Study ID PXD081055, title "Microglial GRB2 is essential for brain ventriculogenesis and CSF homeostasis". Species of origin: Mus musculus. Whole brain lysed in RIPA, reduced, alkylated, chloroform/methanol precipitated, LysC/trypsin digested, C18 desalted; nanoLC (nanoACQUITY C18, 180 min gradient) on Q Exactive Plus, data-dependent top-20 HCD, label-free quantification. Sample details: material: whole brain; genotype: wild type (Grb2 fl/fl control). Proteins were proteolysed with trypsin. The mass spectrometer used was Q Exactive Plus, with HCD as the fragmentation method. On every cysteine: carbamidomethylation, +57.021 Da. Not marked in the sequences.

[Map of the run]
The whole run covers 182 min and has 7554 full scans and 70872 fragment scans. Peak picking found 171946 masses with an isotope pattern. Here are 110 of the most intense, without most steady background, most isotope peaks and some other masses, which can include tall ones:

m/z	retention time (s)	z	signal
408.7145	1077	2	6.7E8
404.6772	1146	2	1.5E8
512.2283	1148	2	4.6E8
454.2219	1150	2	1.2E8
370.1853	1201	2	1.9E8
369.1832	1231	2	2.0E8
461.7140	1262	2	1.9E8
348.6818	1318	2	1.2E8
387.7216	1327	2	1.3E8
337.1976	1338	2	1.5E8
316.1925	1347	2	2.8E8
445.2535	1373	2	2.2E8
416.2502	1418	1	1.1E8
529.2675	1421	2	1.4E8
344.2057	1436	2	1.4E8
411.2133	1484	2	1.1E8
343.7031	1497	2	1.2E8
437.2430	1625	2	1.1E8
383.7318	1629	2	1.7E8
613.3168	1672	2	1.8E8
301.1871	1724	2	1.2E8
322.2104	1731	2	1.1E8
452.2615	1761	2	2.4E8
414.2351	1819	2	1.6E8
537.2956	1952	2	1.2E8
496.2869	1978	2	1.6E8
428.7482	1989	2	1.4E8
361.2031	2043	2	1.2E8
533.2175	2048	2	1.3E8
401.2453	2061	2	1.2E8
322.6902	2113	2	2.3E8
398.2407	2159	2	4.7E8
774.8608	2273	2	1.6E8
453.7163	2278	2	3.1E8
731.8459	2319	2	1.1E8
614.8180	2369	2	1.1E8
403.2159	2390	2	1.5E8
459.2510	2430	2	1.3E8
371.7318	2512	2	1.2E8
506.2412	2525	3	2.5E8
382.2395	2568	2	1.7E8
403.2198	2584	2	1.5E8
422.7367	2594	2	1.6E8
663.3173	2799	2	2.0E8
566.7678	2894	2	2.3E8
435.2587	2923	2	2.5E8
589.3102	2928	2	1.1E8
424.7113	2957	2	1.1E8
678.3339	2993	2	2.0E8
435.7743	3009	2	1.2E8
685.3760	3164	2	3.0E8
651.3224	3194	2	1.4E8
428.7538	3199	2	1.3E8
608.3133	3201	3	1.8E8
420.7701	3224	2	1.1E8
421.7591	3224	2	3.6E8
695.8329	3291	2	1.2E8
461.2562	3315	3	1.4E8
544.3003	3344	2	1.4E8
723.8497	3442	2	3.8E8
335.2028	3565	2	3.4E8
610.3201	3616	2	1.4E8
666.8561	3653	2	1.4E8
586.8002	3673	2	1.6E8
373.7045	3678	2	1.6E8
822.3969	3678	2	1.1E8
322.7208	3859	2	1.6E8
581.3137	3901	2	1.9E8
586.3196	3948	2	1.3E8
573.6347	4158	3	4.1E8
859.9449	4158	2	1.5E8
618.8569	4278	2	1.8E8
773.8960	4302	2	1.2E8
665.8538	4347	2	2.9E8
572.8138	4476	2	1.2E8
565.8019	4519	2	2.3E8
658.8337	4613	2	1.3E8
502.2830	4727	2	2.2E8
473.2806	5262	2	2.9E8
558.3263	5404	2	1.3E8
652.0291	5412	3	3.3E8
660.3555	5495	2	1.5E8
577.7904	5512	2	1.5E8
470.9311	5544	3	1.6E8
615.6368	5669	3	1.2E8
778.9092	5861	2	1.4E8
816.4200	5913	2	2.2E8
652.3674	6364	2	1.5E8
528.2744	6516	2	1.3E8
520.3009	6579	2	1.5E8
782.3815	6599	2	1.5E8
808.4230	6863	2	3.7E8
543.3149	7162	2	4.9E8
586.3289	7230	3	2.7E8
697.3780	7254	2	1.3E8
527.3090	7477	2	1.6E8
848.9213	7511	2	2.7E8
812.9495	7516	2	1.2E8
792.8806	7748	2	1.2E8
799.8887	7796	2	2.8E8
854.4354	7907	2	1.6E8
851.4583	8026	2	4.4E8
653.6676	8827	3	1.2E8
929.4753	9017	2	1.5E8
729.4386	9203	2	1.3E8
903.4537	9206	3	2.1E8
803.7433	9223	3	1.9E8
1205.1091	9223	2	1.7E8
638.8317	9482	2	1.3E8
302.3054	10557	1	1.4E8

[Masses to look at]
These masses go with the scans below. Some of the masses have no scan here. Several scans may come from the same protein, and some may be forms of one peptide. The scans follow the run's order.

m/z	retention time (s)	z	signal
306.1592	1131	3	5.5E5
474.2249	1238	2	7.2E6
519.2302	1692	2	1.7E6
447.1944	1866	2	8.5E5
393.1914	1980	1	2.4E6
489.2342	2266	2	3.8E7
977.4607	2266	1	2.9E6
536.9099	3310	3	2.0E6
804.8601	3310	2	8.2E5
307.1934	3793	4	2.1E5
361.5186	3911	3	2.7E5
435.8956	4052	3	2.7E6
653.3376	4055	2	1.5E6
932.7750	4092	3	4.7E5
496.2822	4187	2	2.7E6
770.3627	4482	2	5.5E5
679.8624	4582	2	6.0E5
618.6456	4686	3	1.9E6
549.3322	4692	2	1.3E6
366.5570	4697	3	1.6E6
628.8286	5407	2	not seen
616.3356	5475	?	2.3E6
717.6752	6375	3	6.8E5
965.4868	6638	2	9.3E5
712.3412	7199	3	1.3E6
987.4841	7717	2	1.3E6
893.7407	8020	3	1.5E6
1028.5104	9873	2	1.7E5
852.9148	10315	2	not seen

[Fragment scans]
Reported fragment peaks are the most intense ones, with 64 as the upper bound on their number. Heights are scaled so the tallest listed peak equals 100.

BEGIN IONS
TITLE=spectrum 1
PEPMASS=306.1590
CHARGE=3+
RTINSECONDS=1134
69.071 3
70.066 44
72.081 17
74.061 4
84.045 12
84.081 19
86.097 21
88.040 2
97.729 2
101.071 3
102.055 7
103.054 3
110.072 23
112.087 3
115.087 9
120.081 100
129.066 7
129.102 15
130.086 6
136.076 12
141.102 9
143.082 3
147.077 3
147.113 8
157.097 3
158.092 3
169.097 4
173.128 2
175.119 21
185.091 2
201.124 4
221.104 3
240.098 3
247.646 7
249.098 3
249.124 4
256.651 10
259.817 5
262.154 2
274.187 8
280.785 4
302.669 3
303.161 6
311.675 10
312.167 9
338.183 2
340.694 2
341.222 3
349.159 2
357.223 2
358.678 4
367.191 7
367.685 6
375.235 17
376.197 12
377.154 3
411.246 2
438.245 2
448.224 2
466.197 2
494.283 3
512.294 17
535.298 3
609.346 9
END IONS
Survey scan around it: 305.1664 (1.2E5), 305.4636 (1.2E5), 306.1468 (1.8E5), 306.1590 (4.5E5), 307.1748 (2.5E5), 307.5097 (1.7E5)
Matches: {"FEQHTVR": "95%"}
Protein: Mitofusin-2 (Mfn2, Q80U63)
Labelled peaks: [(72.081, "immonium V"), (74.061, "immonium T"), (84.045, "immonium E-H2O"), (101.071, "immonium Q"), (102.055, "immonium E"), (110.072, "immonium H"), (112.087, "immonium R-NH3"), (120.081, "immonium F"), (158.092, "y1-NH3+"), (173.128, "int(TV-CO)"), (175.119, "y1+"), (201.124, "int(TV)"), (247.646, "y4-H2O++"), (249.124, "a2+"), (256.651, "y4++"), (274.187, "y2+"), (311.675, "y5-H2O++"), (312.167, "y5-NH3++"), (338.183, "int(HTV)"), (357.223, "y3-H2O+"), (375.235, "y3+"), (376.197, "y6-H2O++"), (494.283, "y4-H2O+"), (512.294, "y4+")]

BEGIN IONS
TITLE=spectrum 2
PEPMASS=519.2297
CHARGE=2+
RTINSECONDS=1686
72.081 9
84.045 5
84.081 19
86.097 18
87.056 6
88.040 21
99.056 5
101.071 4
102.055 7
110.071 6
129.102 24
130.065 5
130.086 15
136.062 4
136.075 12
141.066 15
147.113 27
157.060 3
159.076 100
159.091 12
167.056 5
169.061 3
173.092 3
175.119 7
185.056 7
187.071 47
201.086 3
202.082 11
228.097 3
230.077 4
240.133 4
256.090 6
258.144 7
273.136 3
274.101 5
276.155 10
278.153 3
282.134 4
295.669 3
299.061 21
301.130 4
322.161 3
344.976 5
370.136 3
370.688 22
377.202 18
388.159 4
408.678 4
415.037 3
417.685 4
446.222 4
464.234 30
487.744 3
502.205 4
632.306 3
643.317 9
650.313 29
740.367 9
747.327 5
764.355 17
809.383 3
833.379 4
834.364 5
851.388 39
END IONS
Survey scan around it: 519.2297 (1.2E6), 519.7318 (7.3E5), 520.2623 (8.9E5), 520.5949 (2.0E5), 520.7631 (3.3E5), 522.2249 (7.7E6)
Matches: {"DASNWSTEK": "99%"}
Protein: Activator of 90 kDa heat shock protein ATPase homolog 1 (Ahsa1, Q8BK64)
Labelled peaks: [(84.045, "immonium E-H2O"), (84.081, "immonium K-NH3"), (87.056, "immonium N"), (88.040, "a1+"), (102.055, "immonium E"), (129.102, "y1-H2O+"), (130.086, "y1-NH3+"), (147.113, "y1+"), (159.076, "a2+"), (159.091, "immonium W"), (169.061, "b2-H2O+"), (187.071, "b2+"), (202.082, "int(SN)"), (256.090, "b3-H2O+"), (258.144, "y2-H2O+"), (273.136, "int(NW-CO)"), (274.101, "b3+"), (276.155, "y2+"), (301.130, "int(NW)"), (370.136, "b4-H2O+"), (377.202, "y3+"), (388.159, "int(SNW)"), (417.685, "y7-NH3++"), (446.222, "y4-H2O+"), (464.234, "y4+"), (632.306, "y5-H2O+"), (650.313, "y5+"), (747.327, "y6-NH3+"), (764.355, "y6+"), (833.379, "y7-H2O+"), (834.364, "y7-NH3+"), (851.388, "y7+")]

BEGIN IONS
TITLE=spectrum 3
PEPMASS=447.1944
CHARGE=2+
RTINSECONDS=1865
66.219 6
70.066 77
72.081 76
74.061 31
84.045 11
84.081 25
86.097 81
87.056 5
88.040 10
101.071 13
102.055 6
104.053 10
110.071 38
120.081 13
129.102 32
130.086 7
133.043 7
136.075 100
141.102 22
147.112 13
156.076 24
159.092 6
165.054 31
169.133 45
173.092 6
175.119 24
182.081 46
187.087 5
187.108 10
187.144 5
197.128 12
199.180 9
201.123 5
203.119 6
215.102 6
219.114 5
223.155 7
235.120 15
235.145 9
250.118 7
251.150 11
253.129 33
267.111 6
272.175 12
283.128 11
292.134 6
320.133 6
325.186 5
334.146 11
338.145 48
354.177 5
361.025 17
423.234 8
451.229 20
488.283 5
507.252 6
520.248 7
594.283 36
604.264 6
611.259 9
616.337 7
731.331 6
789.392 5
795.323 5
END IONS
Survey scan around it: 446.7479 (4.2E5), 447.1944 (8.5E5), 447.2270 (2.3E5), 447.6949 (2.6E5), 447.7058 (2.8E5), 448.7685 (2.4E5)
Matches: {"AEHICTY": "90%"}
Protein: Reticulon-3 (Rtn3, Q9ES97)
Labelled peaks: [(74.061, "immonium T"), (84.045, "immonium E-H2O"), (86.097, "immonium L/I"), (102.055, "immonium E"), (110.071, "immonium H"), (133.043, "immonium C(cam)"), (136.075, "immonium Y"), (173.092, "a2+"), (182.081, "y1+"), (283.128, "y2+"), (320.133, "b3-H2O+"), (338.145, "b3+"), (423.234, "a4+"), (451.229, "b4+"), (611.259, "b5+")]

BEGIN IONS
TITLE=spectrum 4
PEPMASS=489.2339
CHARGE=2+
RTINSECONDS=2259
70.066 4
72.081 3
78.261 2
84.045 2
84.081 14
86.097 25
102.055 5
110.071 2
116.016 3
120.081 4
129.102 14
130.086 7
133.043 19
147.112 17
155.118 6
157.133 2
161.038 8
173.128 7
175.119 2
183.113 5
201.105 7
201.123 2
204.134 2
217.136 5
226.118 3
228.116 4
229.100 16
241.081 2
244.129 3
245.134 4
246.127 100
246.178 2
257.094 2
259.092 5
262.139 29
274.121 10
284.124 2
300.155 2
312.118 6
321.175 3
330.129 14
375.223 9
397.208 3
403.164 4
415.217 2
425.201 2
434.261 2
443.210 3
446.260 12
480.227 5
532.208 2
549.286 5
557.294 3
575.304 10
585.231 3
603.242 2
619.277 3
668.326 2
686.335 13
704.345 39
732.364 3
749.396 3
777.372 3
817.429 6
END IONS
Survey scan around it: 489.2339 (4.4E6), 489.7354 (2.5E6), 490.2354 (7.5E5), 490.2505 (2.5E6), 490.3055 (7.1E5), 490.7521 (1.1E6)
Matches: {"CIEEAIDK": "99%"}
Protein: Glutamine synthetase (Glul, P15105)
Labelled peaks: [(84.045, "immonium E-H2O"), (84.081, "immonium K-NH3"), (86.097, "immonium L/I"), (102.055, "immonium E"), (129.102, "y1-H2O+"), (130.086, "y1-NH3+"), (133.043, "a1+"), (147.112, "y1+"), (241.081, "int(EE-H2O)"), (244.129, "y2-H2O+"), (246.127, "a2+"), (259.092, "int(EE)"), (262.139, "y2+"), (274.121, "b2+"), (300.155, "int(AID)"), (312.118, "int(EEA-H2O)"), (330.129, "int(EEA)"), (375.223, "y3+"), (403.164, "b3+"), (443.210, "int(IEEA)"), (446.260, "y4+"), (480.227, "precursor-H2O++"), (532.208, "b4+"), (557.294, "y5-H2O+"), (575.304, "y5+"), (585.231, "b5-H2O+"), (603.242, "b5+"), (686.335, "y6-H2O+"), (704.345, "y6+"), (817.429, "y7+")]

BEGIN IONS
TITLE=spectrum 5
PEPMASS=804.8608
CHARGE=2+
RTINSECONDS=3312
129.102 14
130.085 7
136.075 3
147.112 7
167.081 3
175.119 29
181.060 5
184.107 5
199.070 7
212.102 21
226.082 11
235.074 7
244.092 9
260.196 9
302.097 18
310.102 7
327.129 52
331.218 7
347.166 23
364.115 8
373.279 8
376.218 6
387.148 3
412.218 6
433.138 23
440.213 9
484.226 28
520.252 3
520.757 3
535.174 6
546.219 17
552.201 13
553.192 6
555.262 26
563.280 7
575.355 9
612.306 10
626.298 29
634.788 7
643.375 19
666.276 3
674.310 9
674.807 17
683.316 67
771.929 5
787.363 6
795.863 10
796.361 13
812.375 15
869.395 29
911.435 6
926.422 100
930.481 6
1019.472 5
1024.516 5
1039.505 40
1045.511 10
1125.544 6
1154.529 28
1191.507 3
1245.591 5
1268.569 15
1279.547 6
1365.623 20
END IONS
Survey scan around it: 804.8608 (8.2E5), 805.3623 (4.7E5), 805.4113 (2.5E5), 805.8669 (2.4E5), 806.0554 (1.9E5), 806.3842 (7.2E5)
Matches: {"ENPNDLGGWAAHGDR": "99%"}
Protein: Reticulon-3 (Rtn3, Q9ES97)
Labelled peaks: [(175.119, "y1+"), (184.107, "int(NP-CO)"), (212.102, "int(NP)"), (226.082, "b2-H2O+"), (244.092, "b2+"), (327.129, "int(PND)"), (347.166, "y3+"), (440.213, "int(PNDL)"), (484.226, "y4+"), (520.252, "y10++"), (520.757, "y10++ isotope"), (552.201, "b5-H2O+"), (553.192, "b5-NH3+"), (555.262, "y5+"), (626.298, "y6+"), (634.788, "y12++"), (666.276, "b6-NH3+"), (674.310, "y13-H2O++"), (674.807, "y13-NH3++"), (683.316, "y13++"), (812.375, "y7+"), (869.395, "y8+"), (926.422, "y9+"), (1039.505, "y10+"), (1154.529, "y11+"), (1268.569, "y12+"), (1365.623, "y13+")]

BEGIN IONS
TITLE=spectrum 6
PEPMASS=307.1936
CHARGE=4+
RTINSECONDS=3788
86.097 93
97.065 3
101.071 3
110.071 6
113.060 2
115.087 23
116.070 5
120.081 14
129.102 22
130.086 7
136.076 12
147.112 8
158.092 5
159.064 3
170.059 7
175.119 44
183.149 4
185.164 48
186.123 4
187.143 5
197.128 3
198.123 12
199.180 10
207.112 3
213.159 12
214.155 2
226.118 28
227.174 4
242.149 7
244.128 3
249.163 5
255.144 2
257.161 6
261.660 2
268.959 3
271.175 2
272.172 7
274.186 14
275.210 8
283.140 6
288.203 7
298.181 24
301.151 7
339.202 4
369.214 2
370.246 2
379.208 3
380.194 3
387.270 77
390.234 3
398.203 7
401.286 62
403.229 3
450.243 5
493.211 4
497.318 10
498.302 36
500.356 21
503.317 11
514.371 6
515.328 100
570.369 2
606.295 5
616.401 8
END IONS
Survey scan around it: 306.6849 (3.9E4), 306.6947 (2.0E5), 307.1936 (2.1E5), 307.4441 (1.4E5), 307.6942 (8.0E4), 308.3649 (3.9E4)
Matches: {"GKDPLVLLDKK": "99%"}
Protein: Reticulon-3 (Rtn3, Q9ES97)
Labelled peaks: [(86.097, "immonium L/I"), (129.102, "y1-H2O+"), (130.086, "y1-NH3+"), (147.112, "y1+"), (186.123, "b2+"), (275.210, "y2+"), (283.140, "b3-H2O+"), (301.151, "b3+"), (380.194, "b4-H2O+"), (390.234, "y3+"), (398.203, "b4+"), (503.317, "y4+"), (616.401, "y5+")]

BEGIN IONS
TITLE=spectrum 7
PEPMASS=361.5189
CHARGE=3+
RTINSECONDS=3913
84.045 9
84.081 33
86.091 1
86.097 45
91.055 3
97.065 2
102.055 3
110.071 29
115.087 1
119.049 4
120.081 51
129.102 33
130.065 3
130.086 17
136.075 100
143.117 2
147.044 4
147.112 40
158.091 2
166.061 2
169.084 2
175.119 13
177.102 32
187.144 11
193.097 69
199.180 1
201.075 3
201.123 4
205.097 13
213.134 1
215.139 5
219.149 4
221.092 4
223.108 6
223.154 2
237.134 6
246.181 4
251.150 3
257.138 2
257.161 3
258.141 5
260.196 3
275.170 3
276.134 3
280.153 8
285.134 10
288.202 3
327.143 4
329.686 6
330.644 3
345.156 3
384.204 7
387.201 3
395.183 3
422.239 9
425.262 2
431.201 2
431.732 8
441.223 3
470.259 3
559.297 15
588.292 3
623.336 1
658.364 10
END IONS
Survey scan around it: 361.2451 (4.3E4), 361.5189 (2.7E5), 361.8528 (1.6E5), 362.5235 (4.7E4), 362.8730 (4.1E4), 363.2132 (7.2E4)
Matches: {"GYGFVHFQK": "99%"}
Protein: a variant or close relative of Polyadenylate-binding protein 1 (Pabpc1, P29341)
Labelled peaks: [(84.045, "immonium Q-NH3"), (84.081, "immonium K-NH3"), (110.071, "immonium H"), (120.081, "immonium F"), (129.102, "y1-H2O+"), (130.086, "y1-NH3+"), (136.075, "immonium Y"), (147.112, "y1+"), (177.102, "int(GF-CO)"), (193.097, "a2+"), (205.097, "int(GF)"), (221.092, "b2+"), (237.134, "int(VH)"), (257.138, "int(HF-CO)"), (257.161, "y2-H2O+"), (258.141, "y2-NH3+"), (275.170, "y2+"), (276.134, "int(FQ)"), (280.153, "y4++"), (285.134, "int(HF)"), (329.686, "y5++"), (384.204, "int(FVH)"), (422.239, "y3+"), (431.732, "y7++"), (441.223, "int(GFVH)"), (559.297, "y4+"), (658.364, "y5+")]

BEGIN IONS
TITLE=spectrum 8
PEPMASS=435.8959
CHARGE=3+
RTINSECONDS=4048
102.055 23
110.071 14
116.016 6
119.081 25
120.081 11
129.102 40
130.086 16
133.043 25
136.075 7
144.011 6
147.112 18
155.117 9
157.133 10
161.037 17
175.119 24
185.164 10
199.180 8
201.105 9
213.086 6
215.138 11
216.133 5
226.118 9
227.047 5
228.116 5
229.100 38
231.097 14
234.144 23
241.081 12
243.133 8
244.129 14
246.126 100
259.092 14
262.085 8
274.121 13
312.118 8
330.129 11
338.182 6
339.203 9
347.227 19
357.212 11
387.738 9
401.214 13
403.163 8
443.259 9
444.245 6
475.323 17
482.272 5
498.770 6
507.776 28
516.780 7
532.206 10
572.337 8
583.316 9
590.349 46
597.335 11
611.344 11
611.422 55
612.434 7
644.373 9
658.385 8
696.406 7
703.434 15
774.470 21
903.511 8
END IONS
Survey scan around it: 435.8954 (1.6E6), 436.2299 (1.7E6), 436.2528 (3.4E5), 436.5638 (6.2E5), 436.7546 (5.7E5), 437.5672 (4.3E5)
Compared with scan 4, the neutral mass is about 328.21 Da heavier. The peaks in common include that scan's b2+, b3+, b4+ and y1+. Moved by the same mass: scan 4's y2+ to 590.349 (y5+ here), y3+ to 703.434 (y6+ here), y4+ to 774.470 (y7+ here), y5+ to 903.511 (y8+ here).
Matches: {"CIEEAIDKLSK": "99%"}
Protein: Glutamine synthetase (Glul, P15105)
Labelled peaks: [(102.055, "immonium E"), (129.102, "y1-H2O+"), (130.086, "y1-NH3+"), (133.043, "a1+"), (147.112, "y1+"), (215.138, "int(IE-CO)"), (216.133, "y2-H2O+"), (231.097, "int(EE-CO)"), (234.144, "y2+"), (241.081, "int(EE-H2O)"), (243.133, "int(IE)"), (244.129, "int(DK)"), (246.126, "a2+"), (259.092, "int(EE)"), (274.121, "b2+"), (312.118, "int(EEA-H2O)"), (330.129, "int(EEA)"), (347.227, "y3+"), (357.212, "int(IDK)"), (387.738, "y7++"), (403.163, "b3+"), (443.259, "y8-H2O++"), (444.245, "int(DKLS)"), (475.323, "y4+"), (507.776, "y9-H2O++"), (516.780, "y9++"), (532.206, "b4+"), (572.337, "y5-H2O+"), (590.349, "y5+"), (703.434, "y6+"), (774.470, "y7+"), (903.511, "y8+")]

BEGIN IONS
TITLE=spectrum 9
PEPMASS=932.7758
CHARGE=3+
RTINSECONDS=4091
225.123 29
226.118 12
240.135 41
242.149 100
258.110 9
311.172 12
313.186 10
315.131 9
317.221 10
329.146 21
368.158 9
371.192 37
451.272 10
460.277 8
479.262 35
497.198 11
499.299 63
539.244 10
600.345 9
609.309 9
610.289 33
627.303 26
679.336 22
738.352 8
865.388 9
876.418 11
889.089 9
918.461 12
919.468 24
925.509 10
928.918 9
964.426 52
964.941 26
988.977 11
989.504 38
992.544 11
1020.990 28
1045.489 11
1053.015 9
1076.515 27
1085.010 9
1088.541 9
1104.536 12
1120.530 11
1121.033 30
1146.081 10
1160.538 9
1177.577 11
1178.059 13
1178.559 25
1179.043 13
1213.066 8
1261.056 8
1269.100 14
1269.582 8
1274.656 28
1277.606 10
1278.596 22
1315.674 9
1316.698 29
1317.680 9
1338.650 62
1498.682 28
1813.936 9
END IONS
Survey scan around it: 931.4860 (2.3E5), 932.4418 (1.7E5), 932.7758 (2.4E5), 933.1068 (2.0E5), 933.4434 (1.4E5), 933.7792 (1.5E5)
Matches: {"LQEANAQLAEQTCPHDLEM[Oxidation]TPVQR picked at isotope +1": "99%"}
Protein: Lethal(2) giant larvae protein homolog 1 (Llgl1, Q80Y17)
Labelled peaks: [(225.123, "b2-NH3+"), (242.149, "b2+"), (258.110, "int(QE)"), (313.186, "int(AQL)"), (315.131, "int(EAN)"), (329.146, "int(QEA)"), (371.192, "b3+"), (499.299, "y4+"), (539.244, "b5-NH3+"), (600.345, "y5+"), (609.309, "b6-H2O+"), (610.289, "b6-NH3+"), (627.303, "b6+"), (738.352, "b7-NH3+"), (876.418, "y7+"), (925.509, "y8-CH4SO+"), (928.918, "y15++"), (964.426, "y16++"), (988.977, "y17-CH4SO++"), (989.504, "y8+"), (1020.990, "y17++"), (1053.015, "y18-CH4SO++"), (1085.010, "y18++"), (1104.536, "y9+"), (1120.530, "y19++"), (1121.033, "y19++ isotope"), (1178.559, "b11-H2O+"), (1213.066, "y21++"), (1274.656, "y11-CH4SO+"), (1277.606, "y22++"), (1338.650, "y11+"), (1498.682, "y12+")]

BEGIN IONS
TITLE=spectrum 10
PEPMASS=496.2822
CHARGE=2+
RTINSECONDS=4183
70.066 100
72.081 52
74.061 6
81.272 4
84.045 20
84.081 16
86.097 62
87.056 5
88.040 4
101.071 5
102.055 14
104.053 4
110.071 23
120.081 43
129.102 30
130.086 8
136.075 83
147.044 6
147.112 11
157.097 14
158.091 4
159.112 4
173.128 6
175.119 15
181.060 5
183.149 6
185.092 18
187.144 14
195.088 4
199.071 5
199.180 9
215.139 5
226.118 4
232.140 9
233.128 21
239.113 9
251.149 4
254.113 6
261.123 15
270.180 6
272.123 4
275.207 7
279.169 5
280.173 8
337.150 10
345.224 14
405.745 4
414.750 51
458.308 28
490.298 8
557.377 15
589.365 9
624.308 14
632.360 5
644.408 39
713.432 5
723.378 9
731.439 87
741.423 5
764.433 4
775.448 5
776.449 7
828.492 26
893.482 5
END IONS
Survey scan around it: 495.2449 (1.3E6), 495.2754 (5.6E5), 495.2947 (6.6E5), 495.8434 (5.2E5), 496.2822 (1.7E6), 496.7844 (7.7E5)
Matches: {"YPSSVLLGR": "99%"}
Protein: Reticulon-3 (Rtn3, Q9ES97)
Labelled peaks: [(70.066, "immonium P"), (72.081, "immonium V"), (86.097, "immonium L/I"), (136.075, "immonium Y"), (157.097, "int(PS-CO)"), (158.091, "y1-NH3+"), (175.119, "y1+"), (185.092, "int(PS)"), (232.140, "y2+"), (233.128, "a2+"), (254.113, "int(PSS-H2O)"), (261.123, "b2+"), (272.123, "int(PSS)"), (345.224, "y3+"), (405.745, "y8-H2O++"), (414.750, "y8++"), (458.308, "y4+"), (557.377, "y5+"), (644.408, "y6+"), (713.432, "y7-H2O+"), (731.439, "y7+"), (828.492, "y8+")]

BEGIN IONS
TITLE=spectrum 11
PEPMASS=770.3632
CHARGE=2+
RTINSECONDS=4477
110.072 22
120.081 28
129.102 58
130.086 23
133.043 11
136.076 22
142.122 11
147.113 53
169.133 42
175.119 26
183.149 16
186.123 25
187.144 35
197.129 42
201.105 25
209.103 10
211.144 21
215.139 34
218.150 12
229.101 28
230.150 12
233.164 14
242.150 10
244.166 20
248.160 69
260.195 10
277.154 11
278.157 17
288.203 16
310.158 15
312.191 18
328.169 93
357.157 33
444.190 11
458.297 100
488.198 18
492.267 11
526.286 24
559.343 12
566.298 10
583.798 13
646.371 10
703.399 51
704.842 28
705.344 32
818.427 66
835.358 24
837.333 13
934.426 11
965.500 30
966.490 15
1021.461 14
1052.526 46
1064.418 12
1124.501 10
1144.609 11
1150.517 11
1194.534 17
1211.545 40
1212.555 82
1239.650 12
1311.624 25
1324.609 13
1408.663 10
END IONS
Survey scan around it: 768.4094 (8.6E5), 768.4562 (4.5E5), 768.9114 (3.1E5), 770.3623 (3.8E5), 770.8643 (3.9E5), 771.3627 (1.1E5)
Matches: {"MPVCSFN[Deamidated]GSTPITK": "99%"}
Protein: Reticulon-3 (Rtn3, Q9ES97)
Labelled peaks: [(120.081, "immonium F"), (129.102, "y1-H2O+"), (130.086, "y1-NH3+"), (133.043, "immonium C(cam)"), (147.113, "y1+"), (169.133, "int(PV-CO)"), (183.149, "int(PI-CO)"), (187.144, "int(IT-CO)"), (197.129, "int(PV)"), (201.105, "a2+"), (211.144, "int(PI)"), (215.139, "int(IT)"), (229.101, "b2+"), (230.150, "y2-H2O+"), (248.160, "y2+"), (310.158, "b3-H2O+"), (312.191, "int(TPI)"), (328.169, "b3+"), (357.157, "int(PVC)"), (444.190, "int(PVCS)"), (458.297, "y4+"), (488.198, "b4+"), (559.343, "y5+"), (646.371, "y6+"), (703.399, "y7+"), (704.842, "y13++"), (705.344, "y13++ isotope"), (818.427, "y8+"), (837.333, "b7+"), (965.500, "y9+"), (1052.526, "y10+"), (1064.418, "b10-H2O+"), (1212.555, "y11+"), (1311.624, "y12+")]

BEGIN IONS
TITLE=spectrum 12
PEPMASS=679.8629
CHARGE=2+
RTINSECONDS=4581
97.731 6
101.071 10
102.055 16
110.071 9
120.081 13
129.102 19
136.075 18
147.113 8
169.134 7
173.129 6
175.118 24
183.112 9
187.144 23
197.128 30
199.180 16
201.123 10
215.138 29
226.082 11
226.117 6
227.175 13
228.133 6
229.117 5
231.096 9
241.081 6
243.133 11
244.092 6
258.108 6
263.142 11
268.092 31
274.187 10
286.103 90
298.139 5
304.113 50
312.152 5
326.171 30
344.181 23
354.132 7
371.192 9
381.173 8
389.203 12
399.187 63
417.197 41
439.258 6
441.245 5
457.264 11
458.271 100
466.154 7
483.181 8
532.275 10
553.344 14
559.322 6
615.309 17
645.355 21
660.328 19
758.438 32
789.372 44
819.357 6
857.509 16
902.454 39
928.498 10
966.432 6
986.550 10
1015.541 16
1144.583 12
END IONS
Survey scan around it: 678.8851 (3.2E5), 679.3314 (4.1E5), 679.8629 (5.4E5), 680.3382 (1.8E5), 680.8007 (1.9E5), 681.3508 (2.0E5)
Matches: {"LTELLESDPSVR": "99%"}
Protein: Proton-coupled zinc antiporter SLC30A9, mitochondrial (Slc30a9, Q5IRJ6)
Labelled peaks: [(102.055, "immonium E"), (175.118, "y1+"), (187.144, "a2+"), (197.128, "b2-H2O+"), (215.138, "b2+"), (274.187, "y2+"), (326.171, "b3-H2O+"), (344.181, "b3+"), (399.187, "int(DPSV)"), (439.258, "b4-H2O+"), (441.245, "y4-NH3+"), (457.264, "b4+"), (458.271, "y4+"), (660.328, "y6+"), (789.372, "y7+"), (902.454, "y8+"), (1015.541, "y9+"), (1144.583, "y10+")]

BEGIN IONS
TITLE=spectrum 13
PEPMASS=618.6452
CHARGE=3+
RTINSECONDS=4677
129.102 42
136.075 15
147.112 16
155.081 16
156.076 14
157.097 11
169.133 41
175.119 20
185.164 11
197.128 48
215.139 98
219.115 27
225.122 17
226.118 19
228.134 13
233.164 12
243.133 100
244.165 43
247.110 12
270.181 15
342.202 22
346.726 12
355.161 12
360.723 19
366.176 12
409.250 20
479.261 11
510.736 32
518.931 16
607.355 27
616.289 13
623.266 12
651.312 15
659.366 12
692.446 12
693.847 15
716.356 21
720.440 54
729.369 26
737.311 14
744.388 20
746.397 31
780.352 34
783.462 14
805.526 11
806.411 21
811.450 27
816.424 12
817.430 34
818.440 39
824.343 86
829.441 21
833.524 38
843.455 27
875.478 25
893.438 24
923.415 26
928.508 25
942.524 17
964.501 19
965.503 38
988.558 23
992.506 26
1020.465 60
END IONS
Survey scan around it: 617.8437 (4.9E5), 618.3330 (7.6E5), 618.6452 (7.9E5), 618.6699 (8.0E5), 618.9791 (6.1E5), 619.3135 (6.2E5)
Matches: {"EIGPAEEWVVKDQEPK": "99%"}
Protein: Reticulon-3 (Rtn3, Q9ES97)
Labelled peaks: [(129.102, "y1-H2O+"), (147.112, "y1+"), (215.139, "a2+"), (225.122, "b2-H2O+"), (226.118, "int(GPA)"), (243.133, "b2+"), (244.165, "y2+"), (355.161, "int(QEP)"), (518.931, "y13+++"), (616.289, "y5+"), (693.847, "y11++"), (729.369, "y12++"), (744.388, "y6+"), (843.455, "y7+"), (942.524, "y8+")]
Probable second peptide in the scan: IEVIEIM[Oxidation]TDR, 2+, precursor 617.82. Ions: y1+ 175.119, b3+ 342.202, y5+ 651.312, y6+ 780.352, y7+ 893.438, y8+ 992.506

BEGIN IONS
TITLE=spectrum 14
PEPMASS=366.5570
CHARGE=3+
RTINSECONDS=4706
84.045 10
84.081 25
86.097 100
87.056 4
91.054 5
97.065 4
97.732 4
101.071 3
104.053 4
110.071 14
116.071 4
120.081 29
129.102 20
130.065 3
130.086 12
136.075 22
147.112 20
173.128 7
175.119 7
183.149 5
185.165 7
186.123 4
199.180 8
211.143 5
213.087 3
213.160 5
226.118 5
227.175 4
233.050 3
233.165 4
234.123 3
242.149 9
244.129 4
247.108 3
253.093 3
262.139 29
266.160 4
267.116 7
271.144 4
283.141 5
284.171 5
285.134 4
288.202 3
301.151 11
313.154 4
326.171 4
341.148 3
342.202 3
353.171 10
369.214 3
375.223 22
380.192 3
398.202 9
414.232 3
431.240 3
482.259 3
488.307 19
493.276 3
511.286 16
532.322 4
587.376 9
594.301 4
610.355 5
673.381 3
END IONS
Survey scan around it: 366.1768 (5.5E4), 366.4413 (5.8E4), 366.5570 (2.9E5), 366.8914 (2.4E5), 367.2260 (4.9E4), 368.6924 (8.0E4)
Relative to scan 6, the neutral mass is about 128.10 Da lighter. Shared peaks include scan 6's b2+, b3+, b4+ and y1+. Shifted by that mass: that scan's y3+ to 262.139 (y2+ here), y4+ to 375.223 (y3+ here), y5+ to 488.307 (y4+ here).
Matches: {"GKDPLVLLDK": "99%"}
Protein: Reticulon-3 (Rtn3, Q9ES97)
Labelled peaks: [(84.081, "immonium K-NH3"), (86.097, "immonium L/I"), (129.102, "y1-H2O+"), (130.086, "y1-NH3+"), (147.112, "y1+"), (183.149, "int(PL-CO)"), (185.165, "int(LV-CO)"), (186.123, "b2+"), (199.180, "int(LL-CO)"), (211.143, "int(PL)"), (213.087, "int(DP)"), (213.160, "int(LV)"), (227.175, "int(LL)"), (244.129, "y2-H2O+"), (262.139, "y2+"), (283.141, "b3-H2O+"), (301.151, "b3+"), (326.171, "int(DPL)"), (342.202, "int(LLD)"), (375.223, "y3+"), (380.192, "b4-H2O+"), (398.202, "b4+"), (488.307, "y4+"), (493.276, "b5-H2O+"), (511.286, "b5+"), (587.376, "y5+"), (610.355, "b6+")]

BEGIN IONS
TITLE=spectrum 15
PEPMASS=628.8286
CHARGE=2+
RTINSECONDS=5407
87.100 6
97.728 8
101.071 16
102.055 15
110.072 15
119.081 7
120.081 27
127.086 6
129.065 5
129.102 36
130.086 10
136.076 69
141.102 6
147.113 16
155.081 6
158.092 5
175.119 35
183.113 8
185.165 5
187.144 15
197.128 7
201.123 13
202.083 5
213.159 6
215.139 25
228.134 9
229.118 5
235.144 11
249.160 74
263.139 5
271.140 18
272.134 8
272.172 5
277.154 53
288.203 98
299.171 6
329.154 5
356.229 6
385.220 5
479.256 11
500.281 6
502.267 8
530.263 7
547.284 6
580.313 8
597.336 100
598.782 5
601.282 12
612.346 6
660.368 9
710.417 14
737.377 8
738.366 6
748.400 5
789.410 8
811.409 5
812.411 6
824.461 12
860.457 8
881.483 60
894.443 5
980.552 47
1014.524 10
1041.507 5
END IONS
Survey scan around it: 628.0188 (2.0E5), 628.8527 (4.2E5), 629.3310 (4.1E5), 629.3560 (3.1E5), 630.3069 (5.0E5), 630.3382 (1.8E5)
Matches: {"EIGPAEEWVVK": "90%"}
Protein: Reticulon-3 (Rtn3, Q9ES97)
Labelled peaks: [(102.055, "a1+"), (129.102, "y1-H2O+"), (130.086, "y1-NH3+"), (147.113, "y1+"), (215.139, "a2+"), (479.256, "y8++"), (660.368, "y5+"), (789.410, "y6+"), (860.457, "y7+"), (1014.524, "y9+")]
Probable second peptide in the scan: IYVGNLPPDIR, 2+, precursor 628.85. Ions: y1+ 175.119, b2+ 277.154, y2+ 288.203, y4+ 500.281, b5+ 547.284, y5+ 597.336, y6+ 710.417, y7+ 824.461, y8+ 881.483, y9+ 980.552

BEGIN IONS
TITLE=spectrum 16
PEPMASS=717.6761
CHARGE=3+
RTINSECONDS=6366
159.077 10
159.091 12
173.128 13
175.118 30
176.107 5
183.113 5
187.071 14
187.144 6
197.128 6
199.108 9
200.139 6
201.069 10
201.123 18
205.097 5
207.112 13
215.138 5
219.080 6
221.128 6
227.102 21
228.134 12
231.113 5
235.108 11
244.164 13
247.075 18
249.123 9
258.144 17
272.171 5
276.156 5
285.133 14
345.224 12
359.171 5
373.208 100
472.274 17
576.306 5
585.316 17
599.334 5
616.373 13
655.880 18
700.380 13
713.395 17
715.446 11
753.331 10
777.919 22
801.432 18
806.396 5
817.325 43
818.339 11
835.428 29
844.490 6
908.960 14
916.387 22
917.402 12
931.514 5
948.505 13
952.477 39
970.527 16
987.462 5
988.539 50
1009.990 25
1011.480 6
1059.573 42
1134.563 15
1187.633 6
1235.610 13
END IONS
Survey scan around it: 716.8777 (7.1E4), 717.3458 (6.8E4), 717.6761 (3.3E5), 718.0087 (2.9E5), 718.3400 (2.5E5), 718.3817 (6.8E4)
Matches: {"FHM[Oxidation]VDGNVTGEFTDLVPEK": "99%"}
Protein: Activator of 90 kDa heat shock protein ATPase homolog 1 (Ahsa1, Q8BK64)
Labelled peaks: [(258.144, "y2-H2O+"), (276.156, "y2+"), (285.133, "b2+"), (373.208, "y3+"), (472.274, "y4+"), (700.380, "y6+"), (753.331, "b7-CH4SO+"), (801.432, "y7+"), (817.325, "b7+"), (916.387, "b8+"), (948.505, "y8+"), (1134.563, "y10+"), (1235.610, "y11+")]

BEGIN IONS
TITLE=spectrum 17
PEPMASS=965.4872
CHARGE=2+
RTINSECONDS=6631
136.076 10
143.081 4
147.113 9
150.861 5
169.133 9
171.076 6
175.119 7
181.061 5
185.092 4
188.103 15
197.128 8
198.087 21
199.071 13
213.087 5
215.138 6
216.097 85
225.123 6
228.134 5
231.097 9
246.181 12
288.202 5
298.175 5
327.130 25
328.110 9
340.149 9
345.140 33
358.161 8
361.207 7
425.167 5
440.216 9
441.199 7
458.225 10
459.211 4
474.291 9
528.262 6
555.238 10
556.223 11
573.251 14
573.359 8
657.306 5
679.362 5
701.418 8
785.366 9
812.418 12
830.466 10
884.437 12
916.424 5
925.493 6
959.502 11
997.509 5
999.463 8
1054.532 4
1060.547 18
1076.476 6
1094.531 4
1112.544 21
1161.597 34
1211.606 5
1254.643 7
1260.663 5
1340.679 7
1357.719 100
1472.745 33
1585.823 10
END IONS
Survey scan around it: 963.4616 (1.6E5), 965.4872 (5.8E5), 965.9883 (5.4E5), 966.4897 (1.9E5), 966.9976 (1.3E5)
Matches: {"NTELDPVTTEEQVLDVK": "99%"}
Protein: Mitofusin-2 (Mfn2, Q80U63)
Labelled peaks: [(147.113, "y1+"), (169.133, "int(PV-CO)"), (185.092, "int(DP-CO)"), (188.103, "a2+"), (197.128, "int(PV)"), (198.087, "b2-H2O+"), (199.071, "b2-NH3+"), (213.087, "int(DP)"), (216.097, "b2+"), (228.134, "int(QV)"), (231.097, "int(TE)"), (246.181, "y2+"), (298.175, "int(PVT)"), (327.130, "b3-H2O+"), (328.110, "b3-NH3+"), (340.149, "int(ELD-H2O)"), (345.140, "b3+"), (358.161, "int(ELD)"), (361.207, "y3+"), (440.216, "b4-H2O+"), (441.199, "b4-NH3+"), (458.225, "b4+"), (459.211, "int(TELD)"), (474.291, "y4+"), (528.262, "int(PVTTE)"), (555.238, "b5-H2O+"), (556.223, "b5-NH3+"), (573.251, "b5+"), (573.359, "y5+"), (657.306, "int(PVTTEE)"), (679.362, "y12++"), (701.418, "y6+"), (830.466, "y7+"), (959.502, "y8+"), (1060.547, "y9+"), (1161.597, "y10+"), (1260.663, "y11+"), (1357.719, "y12+"), (1472.745, "y13+"), (1585.823, "y14+")]

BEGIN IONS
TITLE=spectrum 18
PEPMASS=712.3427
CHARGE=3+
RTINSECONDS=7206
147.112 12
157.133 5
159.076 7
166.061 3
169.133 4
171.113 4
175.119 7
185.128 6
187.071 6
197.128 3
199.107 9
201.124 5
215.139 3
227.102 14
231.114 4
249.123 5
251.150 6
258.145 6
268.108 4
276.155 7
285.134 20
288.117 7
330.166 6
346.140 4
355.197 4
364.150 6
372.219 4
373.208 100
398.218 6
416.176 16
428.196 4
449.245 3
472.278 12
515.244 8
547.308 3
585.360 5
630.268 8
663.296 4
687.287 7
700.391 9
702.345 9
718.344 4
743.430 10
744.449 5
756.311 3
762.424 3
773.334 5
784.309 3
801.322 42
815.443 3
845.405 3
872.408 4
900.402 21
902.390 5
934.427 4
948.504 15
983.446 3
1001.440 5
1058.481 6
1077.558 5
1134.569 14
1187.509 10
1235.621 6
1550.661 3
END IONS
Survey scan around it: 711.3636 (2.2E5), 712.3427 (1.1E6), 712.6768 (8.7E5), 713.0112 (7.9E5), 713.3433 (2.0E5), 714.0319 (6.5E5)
Against scan 16, this peptide measures about 16.00 Da lighter. The peaks in common include that scan's b2+, y2+, y3+, y4+, y6+, y8+, y10+ and y11+. Shifted by that mass: that scan's b7+ to 801.322, b8+ to 900.402.
Matches: {"FHMVDGNVTGEFTDLVPEK": "99%"}
Protein: Activator of 90 kDa heat shock protein ATPase homolog 1 (Ahsa1, Q8BK64)
Labelled peaks: [(147.112, "y1+"), (159.076, "int(TG)"), (169.133, "int(VP-CO)"), (187.071, "int(GE)"), (197.128, "int(VP)"), (199.107, "int(PE-CO)"), (201.124, "int(VT)"), (227.102, "int(PE)"), (231.114, "int(MV)"), (249.123, "b4-H2O++"), (258.145, "y2-H2O+"), (276.155, "y2+"), (285.134, "b2+"), (288.117, "int(TGE)"), (330.166, "int(TDL)"), (346.140, "int(MVD)"), (355.197, "y3-H2O+"), (364.150, "int(FTD)"), (373.208, "y3+"), (416.176, "b3+"), (472.278, "y4+"), (515.244, "b4+"), (585.360, "y5+"), (630.268, "b5+"), (687.287, "b6+"), (700.391, "y6+"), (773.334, "a7+"), (784.309, "b7-NH3+"), (801.322, "b7+"), (872.408, "a8+"), (900.402, "b8+"), (948.504, "y8+"), (983.446, "b9-H2O+"), (1001.440, "b9+"), (1058.481, "b10+"), (1077.558, "y9+"), (1134.569, "y10+"), (1187.509, "b11+"), (1235.621, "y11+"), (1550.661, "b14+")]

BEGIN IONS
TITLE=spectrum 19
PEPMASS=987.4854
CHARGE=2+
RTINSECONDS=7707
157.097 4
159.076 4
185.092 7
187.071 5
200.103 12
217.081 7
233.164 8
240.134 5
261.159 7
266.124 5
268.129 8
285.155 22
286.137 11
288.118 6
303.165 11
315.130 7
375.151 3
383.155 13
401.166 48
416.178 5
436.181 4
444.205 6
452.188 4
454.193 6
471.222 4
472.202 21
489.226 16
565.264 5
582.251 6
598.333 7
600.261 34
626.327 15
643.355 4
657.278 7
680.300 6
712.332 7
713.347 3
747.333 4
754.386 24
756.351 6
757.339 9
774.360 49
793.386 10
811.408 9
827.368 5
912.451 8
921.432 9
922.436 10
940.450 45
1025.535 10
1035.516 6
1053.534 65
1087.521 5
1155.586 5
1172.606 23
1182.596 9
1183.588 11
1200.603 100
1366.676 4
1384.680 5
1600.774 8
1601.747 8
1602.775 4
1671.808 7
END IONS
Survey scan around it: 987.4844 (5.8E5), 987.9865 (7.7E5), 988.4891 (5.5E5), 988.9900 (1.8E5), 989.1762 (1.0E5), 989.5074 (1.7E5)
Matches: {"FLLDHQGELFPSTDAQGV": "99%"}
Protein: Rho GTPase-activating protein 1 (Arhgap1, Q5FWK3)
Labelled peaks: [(157.097, "y2-H2O+"), (159.076, "int(GE-CO)"), (185.092, "int(PS)"), (187.071, "int(GE)"), (200.103, "int(AQ)"), (217.081, "int(TD)"), (233.164, "a2+"), (261.159, "b2+"), (266.124, "int(HQ)"), (285.155, "y3-H2O+"), (286.137, "y3-NH3+"), (288.118, "int(TDA)"), (303.165, "y3+"), (315.130, "int(QGE)"), (375.151, "int(STDA)"), (401.166, "int(PSTD)"), (416.178, "int(TDAQ)"), (452.188, "int(HQGE)"), (471.222, "y5-H2O+"), (472.202, "y5-NH3+"), (489.226, "y5+"), (598.333, "a5+"), (600.261, "int(PSTDAQ)"), (626.327, "b5+"), (754.386, "b6+"), (756.351, "y8-H2O+"), (757.339, "y8-NH3+"), (774.360, "y8+"), (811.408, "b7+"), (912.451, "a8+"), (921.432, "y9+"), (922.436, "b8-H2O+"), (940.450, "b8+"), (1025.535, "a9+"), (1035.516, "b9-H2O+"), (1053.534, "b9+"), (1172.606, "a10+"), (1182.596, "b10-H2O+"), (1200.603, "b10+"), (1366.676, "b12-H2O+"), (1384.680, "b12+"), (1600.774, "b14+"), (1671.808, "b15+")]

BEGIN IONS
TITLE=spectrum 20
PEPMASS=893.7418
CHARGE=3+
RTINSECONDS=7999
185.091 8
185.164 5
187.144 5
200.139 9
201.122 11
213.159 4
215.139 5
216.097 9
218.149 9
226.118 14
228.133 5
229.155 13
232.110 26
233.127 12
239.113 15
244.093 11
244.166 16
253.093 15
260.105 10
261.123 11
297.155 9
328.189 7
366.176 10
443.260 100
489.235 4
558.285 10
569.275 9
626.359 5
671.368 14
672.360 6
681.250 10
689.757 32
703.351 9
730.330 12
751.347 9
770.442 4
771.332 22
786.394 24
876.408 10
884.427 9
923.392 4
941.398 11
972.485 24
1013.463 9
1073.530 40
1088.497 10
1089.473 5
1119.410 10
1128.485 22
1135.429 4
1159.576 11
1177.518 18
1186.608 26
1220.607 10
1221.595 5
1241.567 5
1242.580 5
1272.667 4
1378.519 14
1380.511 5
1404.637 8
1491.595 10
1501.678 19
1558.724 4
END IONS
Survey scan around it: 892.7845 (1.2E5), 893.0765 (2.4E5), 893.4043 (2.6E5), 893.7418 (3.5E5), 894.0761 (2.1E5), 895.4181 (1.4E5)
Matches: {"CVNDM[Oxidation]HNFTNEILTWDLDPQAK picked at isotope +2": "99%"}
Protein: Reticulon-3 (Rtn3, Q9ES97)
Labelled peaks: [(187.144, "int(LT-CO)"), (200.139, "y2-H2O+"), (201.122, "y2-NH3+"), (215.139, "int(LT)"), (216.097, "int(TN)"), (218.149, "y2+"), (226.118, "int(PQ)"), (232.110, "a2+"), (244.093, "int(NE)"), (260.105, "b2+"), (297.155, "int(PQA)"), (443.260, "y4+"), (558.285, "y5+"), (671.368, "y6+"), (681.250, "b11-NH3++"), (689.757, "b11++"), (786.394, "y7+"), (972.485, "y8+"), (1073.530, "y9+"), (1135.429, "b9+"), (1186.608, "y10+"), (1378.519, "b11+"), (1491.595, "b12+")]

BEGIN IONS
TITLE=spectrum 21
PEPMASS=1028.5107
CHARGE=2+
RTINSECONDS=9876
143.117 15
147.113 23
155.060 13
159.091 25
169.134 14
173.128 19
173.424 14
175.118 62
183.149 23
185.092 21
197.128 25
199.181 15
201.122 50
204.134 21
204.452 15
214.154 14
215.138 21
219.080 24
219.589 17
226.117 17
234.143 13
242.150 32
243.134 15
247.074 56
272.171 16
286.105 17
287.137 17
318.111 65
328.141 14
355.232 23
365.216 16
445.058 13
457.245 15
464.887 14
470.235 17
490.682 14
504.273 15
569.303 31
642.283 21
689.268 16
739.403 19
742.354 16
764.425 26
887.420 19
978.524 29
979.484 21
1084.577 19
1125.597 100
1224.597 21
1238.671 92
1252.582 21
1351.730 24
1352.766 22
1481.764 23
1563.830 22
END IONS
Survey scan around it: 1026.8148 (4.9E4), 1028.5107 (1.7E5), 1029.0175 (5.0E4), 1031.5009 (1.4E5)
Matches: {"AGPSDM[Oxidation]ELLFDVFLETVR picked at isotope +1": "90%"}
Protein: Multifunctional protein CAD (Cad, B2RQC6)
Labelled peaks: [(175.118, "y1+"), (226.117, "b3+"), (504.273, "y4+"), (764.425, "y6+"), (978.524, "y8+"), (1125.597, "y9+"), (1238.671, "y10+"), (1563.830, "y13-CH4SO+")]

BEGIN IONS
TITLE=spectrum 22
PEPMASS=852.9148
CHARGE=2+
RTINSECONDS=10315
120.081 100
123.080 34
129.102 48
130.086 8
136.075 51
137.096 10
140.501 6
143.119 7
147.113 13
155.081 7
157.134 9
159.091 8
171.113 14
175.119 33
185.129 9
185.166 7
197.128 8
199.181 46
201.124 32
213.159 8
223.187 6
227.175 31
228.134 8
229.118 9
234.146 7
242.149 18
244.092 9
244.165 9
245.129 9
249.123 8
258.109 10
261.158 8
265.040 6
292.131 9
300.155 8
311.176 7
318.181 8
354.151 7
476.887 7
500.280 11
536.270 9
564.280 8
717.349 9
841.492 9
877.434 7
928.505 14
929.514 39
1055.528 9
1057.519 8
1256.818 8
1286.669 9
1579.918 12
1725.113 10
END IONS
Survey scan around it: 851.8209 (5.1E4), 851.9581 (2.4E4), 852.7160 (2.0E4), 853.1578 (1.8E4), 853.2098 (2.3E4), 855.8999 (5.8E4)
Matches: unknown

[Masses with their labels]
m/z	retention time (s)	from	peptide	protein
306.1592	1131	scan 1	FEQHTVR	Mfn2
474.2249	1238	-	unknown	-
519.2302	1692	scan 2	DASNWSTEK	Ahsa1
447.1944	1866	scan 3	AEHICTY	Rtn3
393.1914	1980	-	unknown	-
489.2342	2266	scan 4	CIEEAIDK	Glul
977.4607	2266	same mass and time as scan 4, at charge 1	CIEEAIDK	Glul
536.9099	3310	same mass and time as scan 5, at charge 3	ENPNDLGGWAAHGDR	Rtn3
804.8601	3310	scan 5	ENPNDLGGWAAHGDR	Rtn3
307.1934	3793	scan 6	GKDPLVLLDKK	Rtn3
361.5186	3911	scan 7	GYGFVHFQK	a variant or close relative of Pabpc1
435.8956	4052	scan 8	CIEEAIDKLSK	Glul
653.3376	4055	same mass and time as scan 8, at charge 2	CIEEAIDKLSK	Glul
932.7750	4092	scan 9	LQEANAQLAEQTCPHDLEM[Oxidation]TPVQR picked at isotope +1	Llgl1
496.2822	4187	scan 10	YPSSVLLGR	Rtn3
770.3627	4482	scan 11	MPVCSFN[Deamidated]GSTPITK	Rtn3
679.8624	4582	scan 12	LTELLESDPSVR	Slc30a9
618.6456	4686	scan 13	EIGPAEEWVVKDQEPK	Rtn3
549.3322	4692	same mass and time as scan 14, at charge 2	GKDPLVLLDK	Rtn3
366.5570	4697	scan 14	GKDPLVLLDK	Rtn3
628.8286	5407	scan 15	EIGPAEEWVVK	Rtn3
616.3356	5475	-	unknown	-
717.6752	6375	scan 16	FHM[Oxidation]VDGNVTGEFTDLVPEK	Ahsa1
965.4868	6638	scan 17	NTELDPVTTEEQVLDVK	Mfn2
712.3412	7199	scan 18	FHMVDGNVTGEFTDLVPEK	Ahsa1
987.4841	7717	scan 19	FLLDHQGELFPSTDAQGV	Arhgap1
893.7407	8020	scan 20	CVNDM[Oxidation]HNFTNEILTWDLDPQAK picked at isotope +2	Rtn3
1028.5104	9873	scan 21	AGPSDM[Oxidation]ELLFDVFLETVR picked at isotope +1	Cad
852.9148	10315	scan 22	unknown	-

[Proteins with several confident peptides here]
- Scans 1 and 17: 2 peptides of Mitofusin-2 (Mfn2, Q80U63). These scans cover residues 63-79 and 358-364 of its 757 residues.
- Scans 2, 16 and 18: 2 peptides of Activator of 90 kDa heat shock protein ATPase homolog 1 (Ahsa1, Q8BK64). These scans cover residues 31-39 and 250-268 of its 338 residues.
- Scans 3, 5, 6, 10, 11, 13, 14, 15 and 20: 9 peptides of Reticulon-3 (Rtn3, Q9ES97). These scans cover residues 118-128, 172-187, 208-214, 254-268, 292-300, 315-336 and 373-386 of its 964 residues.
- Scans 4 and 8: 2 peptides of Glutamine synthetase (Glul, P15105). These scans cover residues 269-279 of its 373 residues.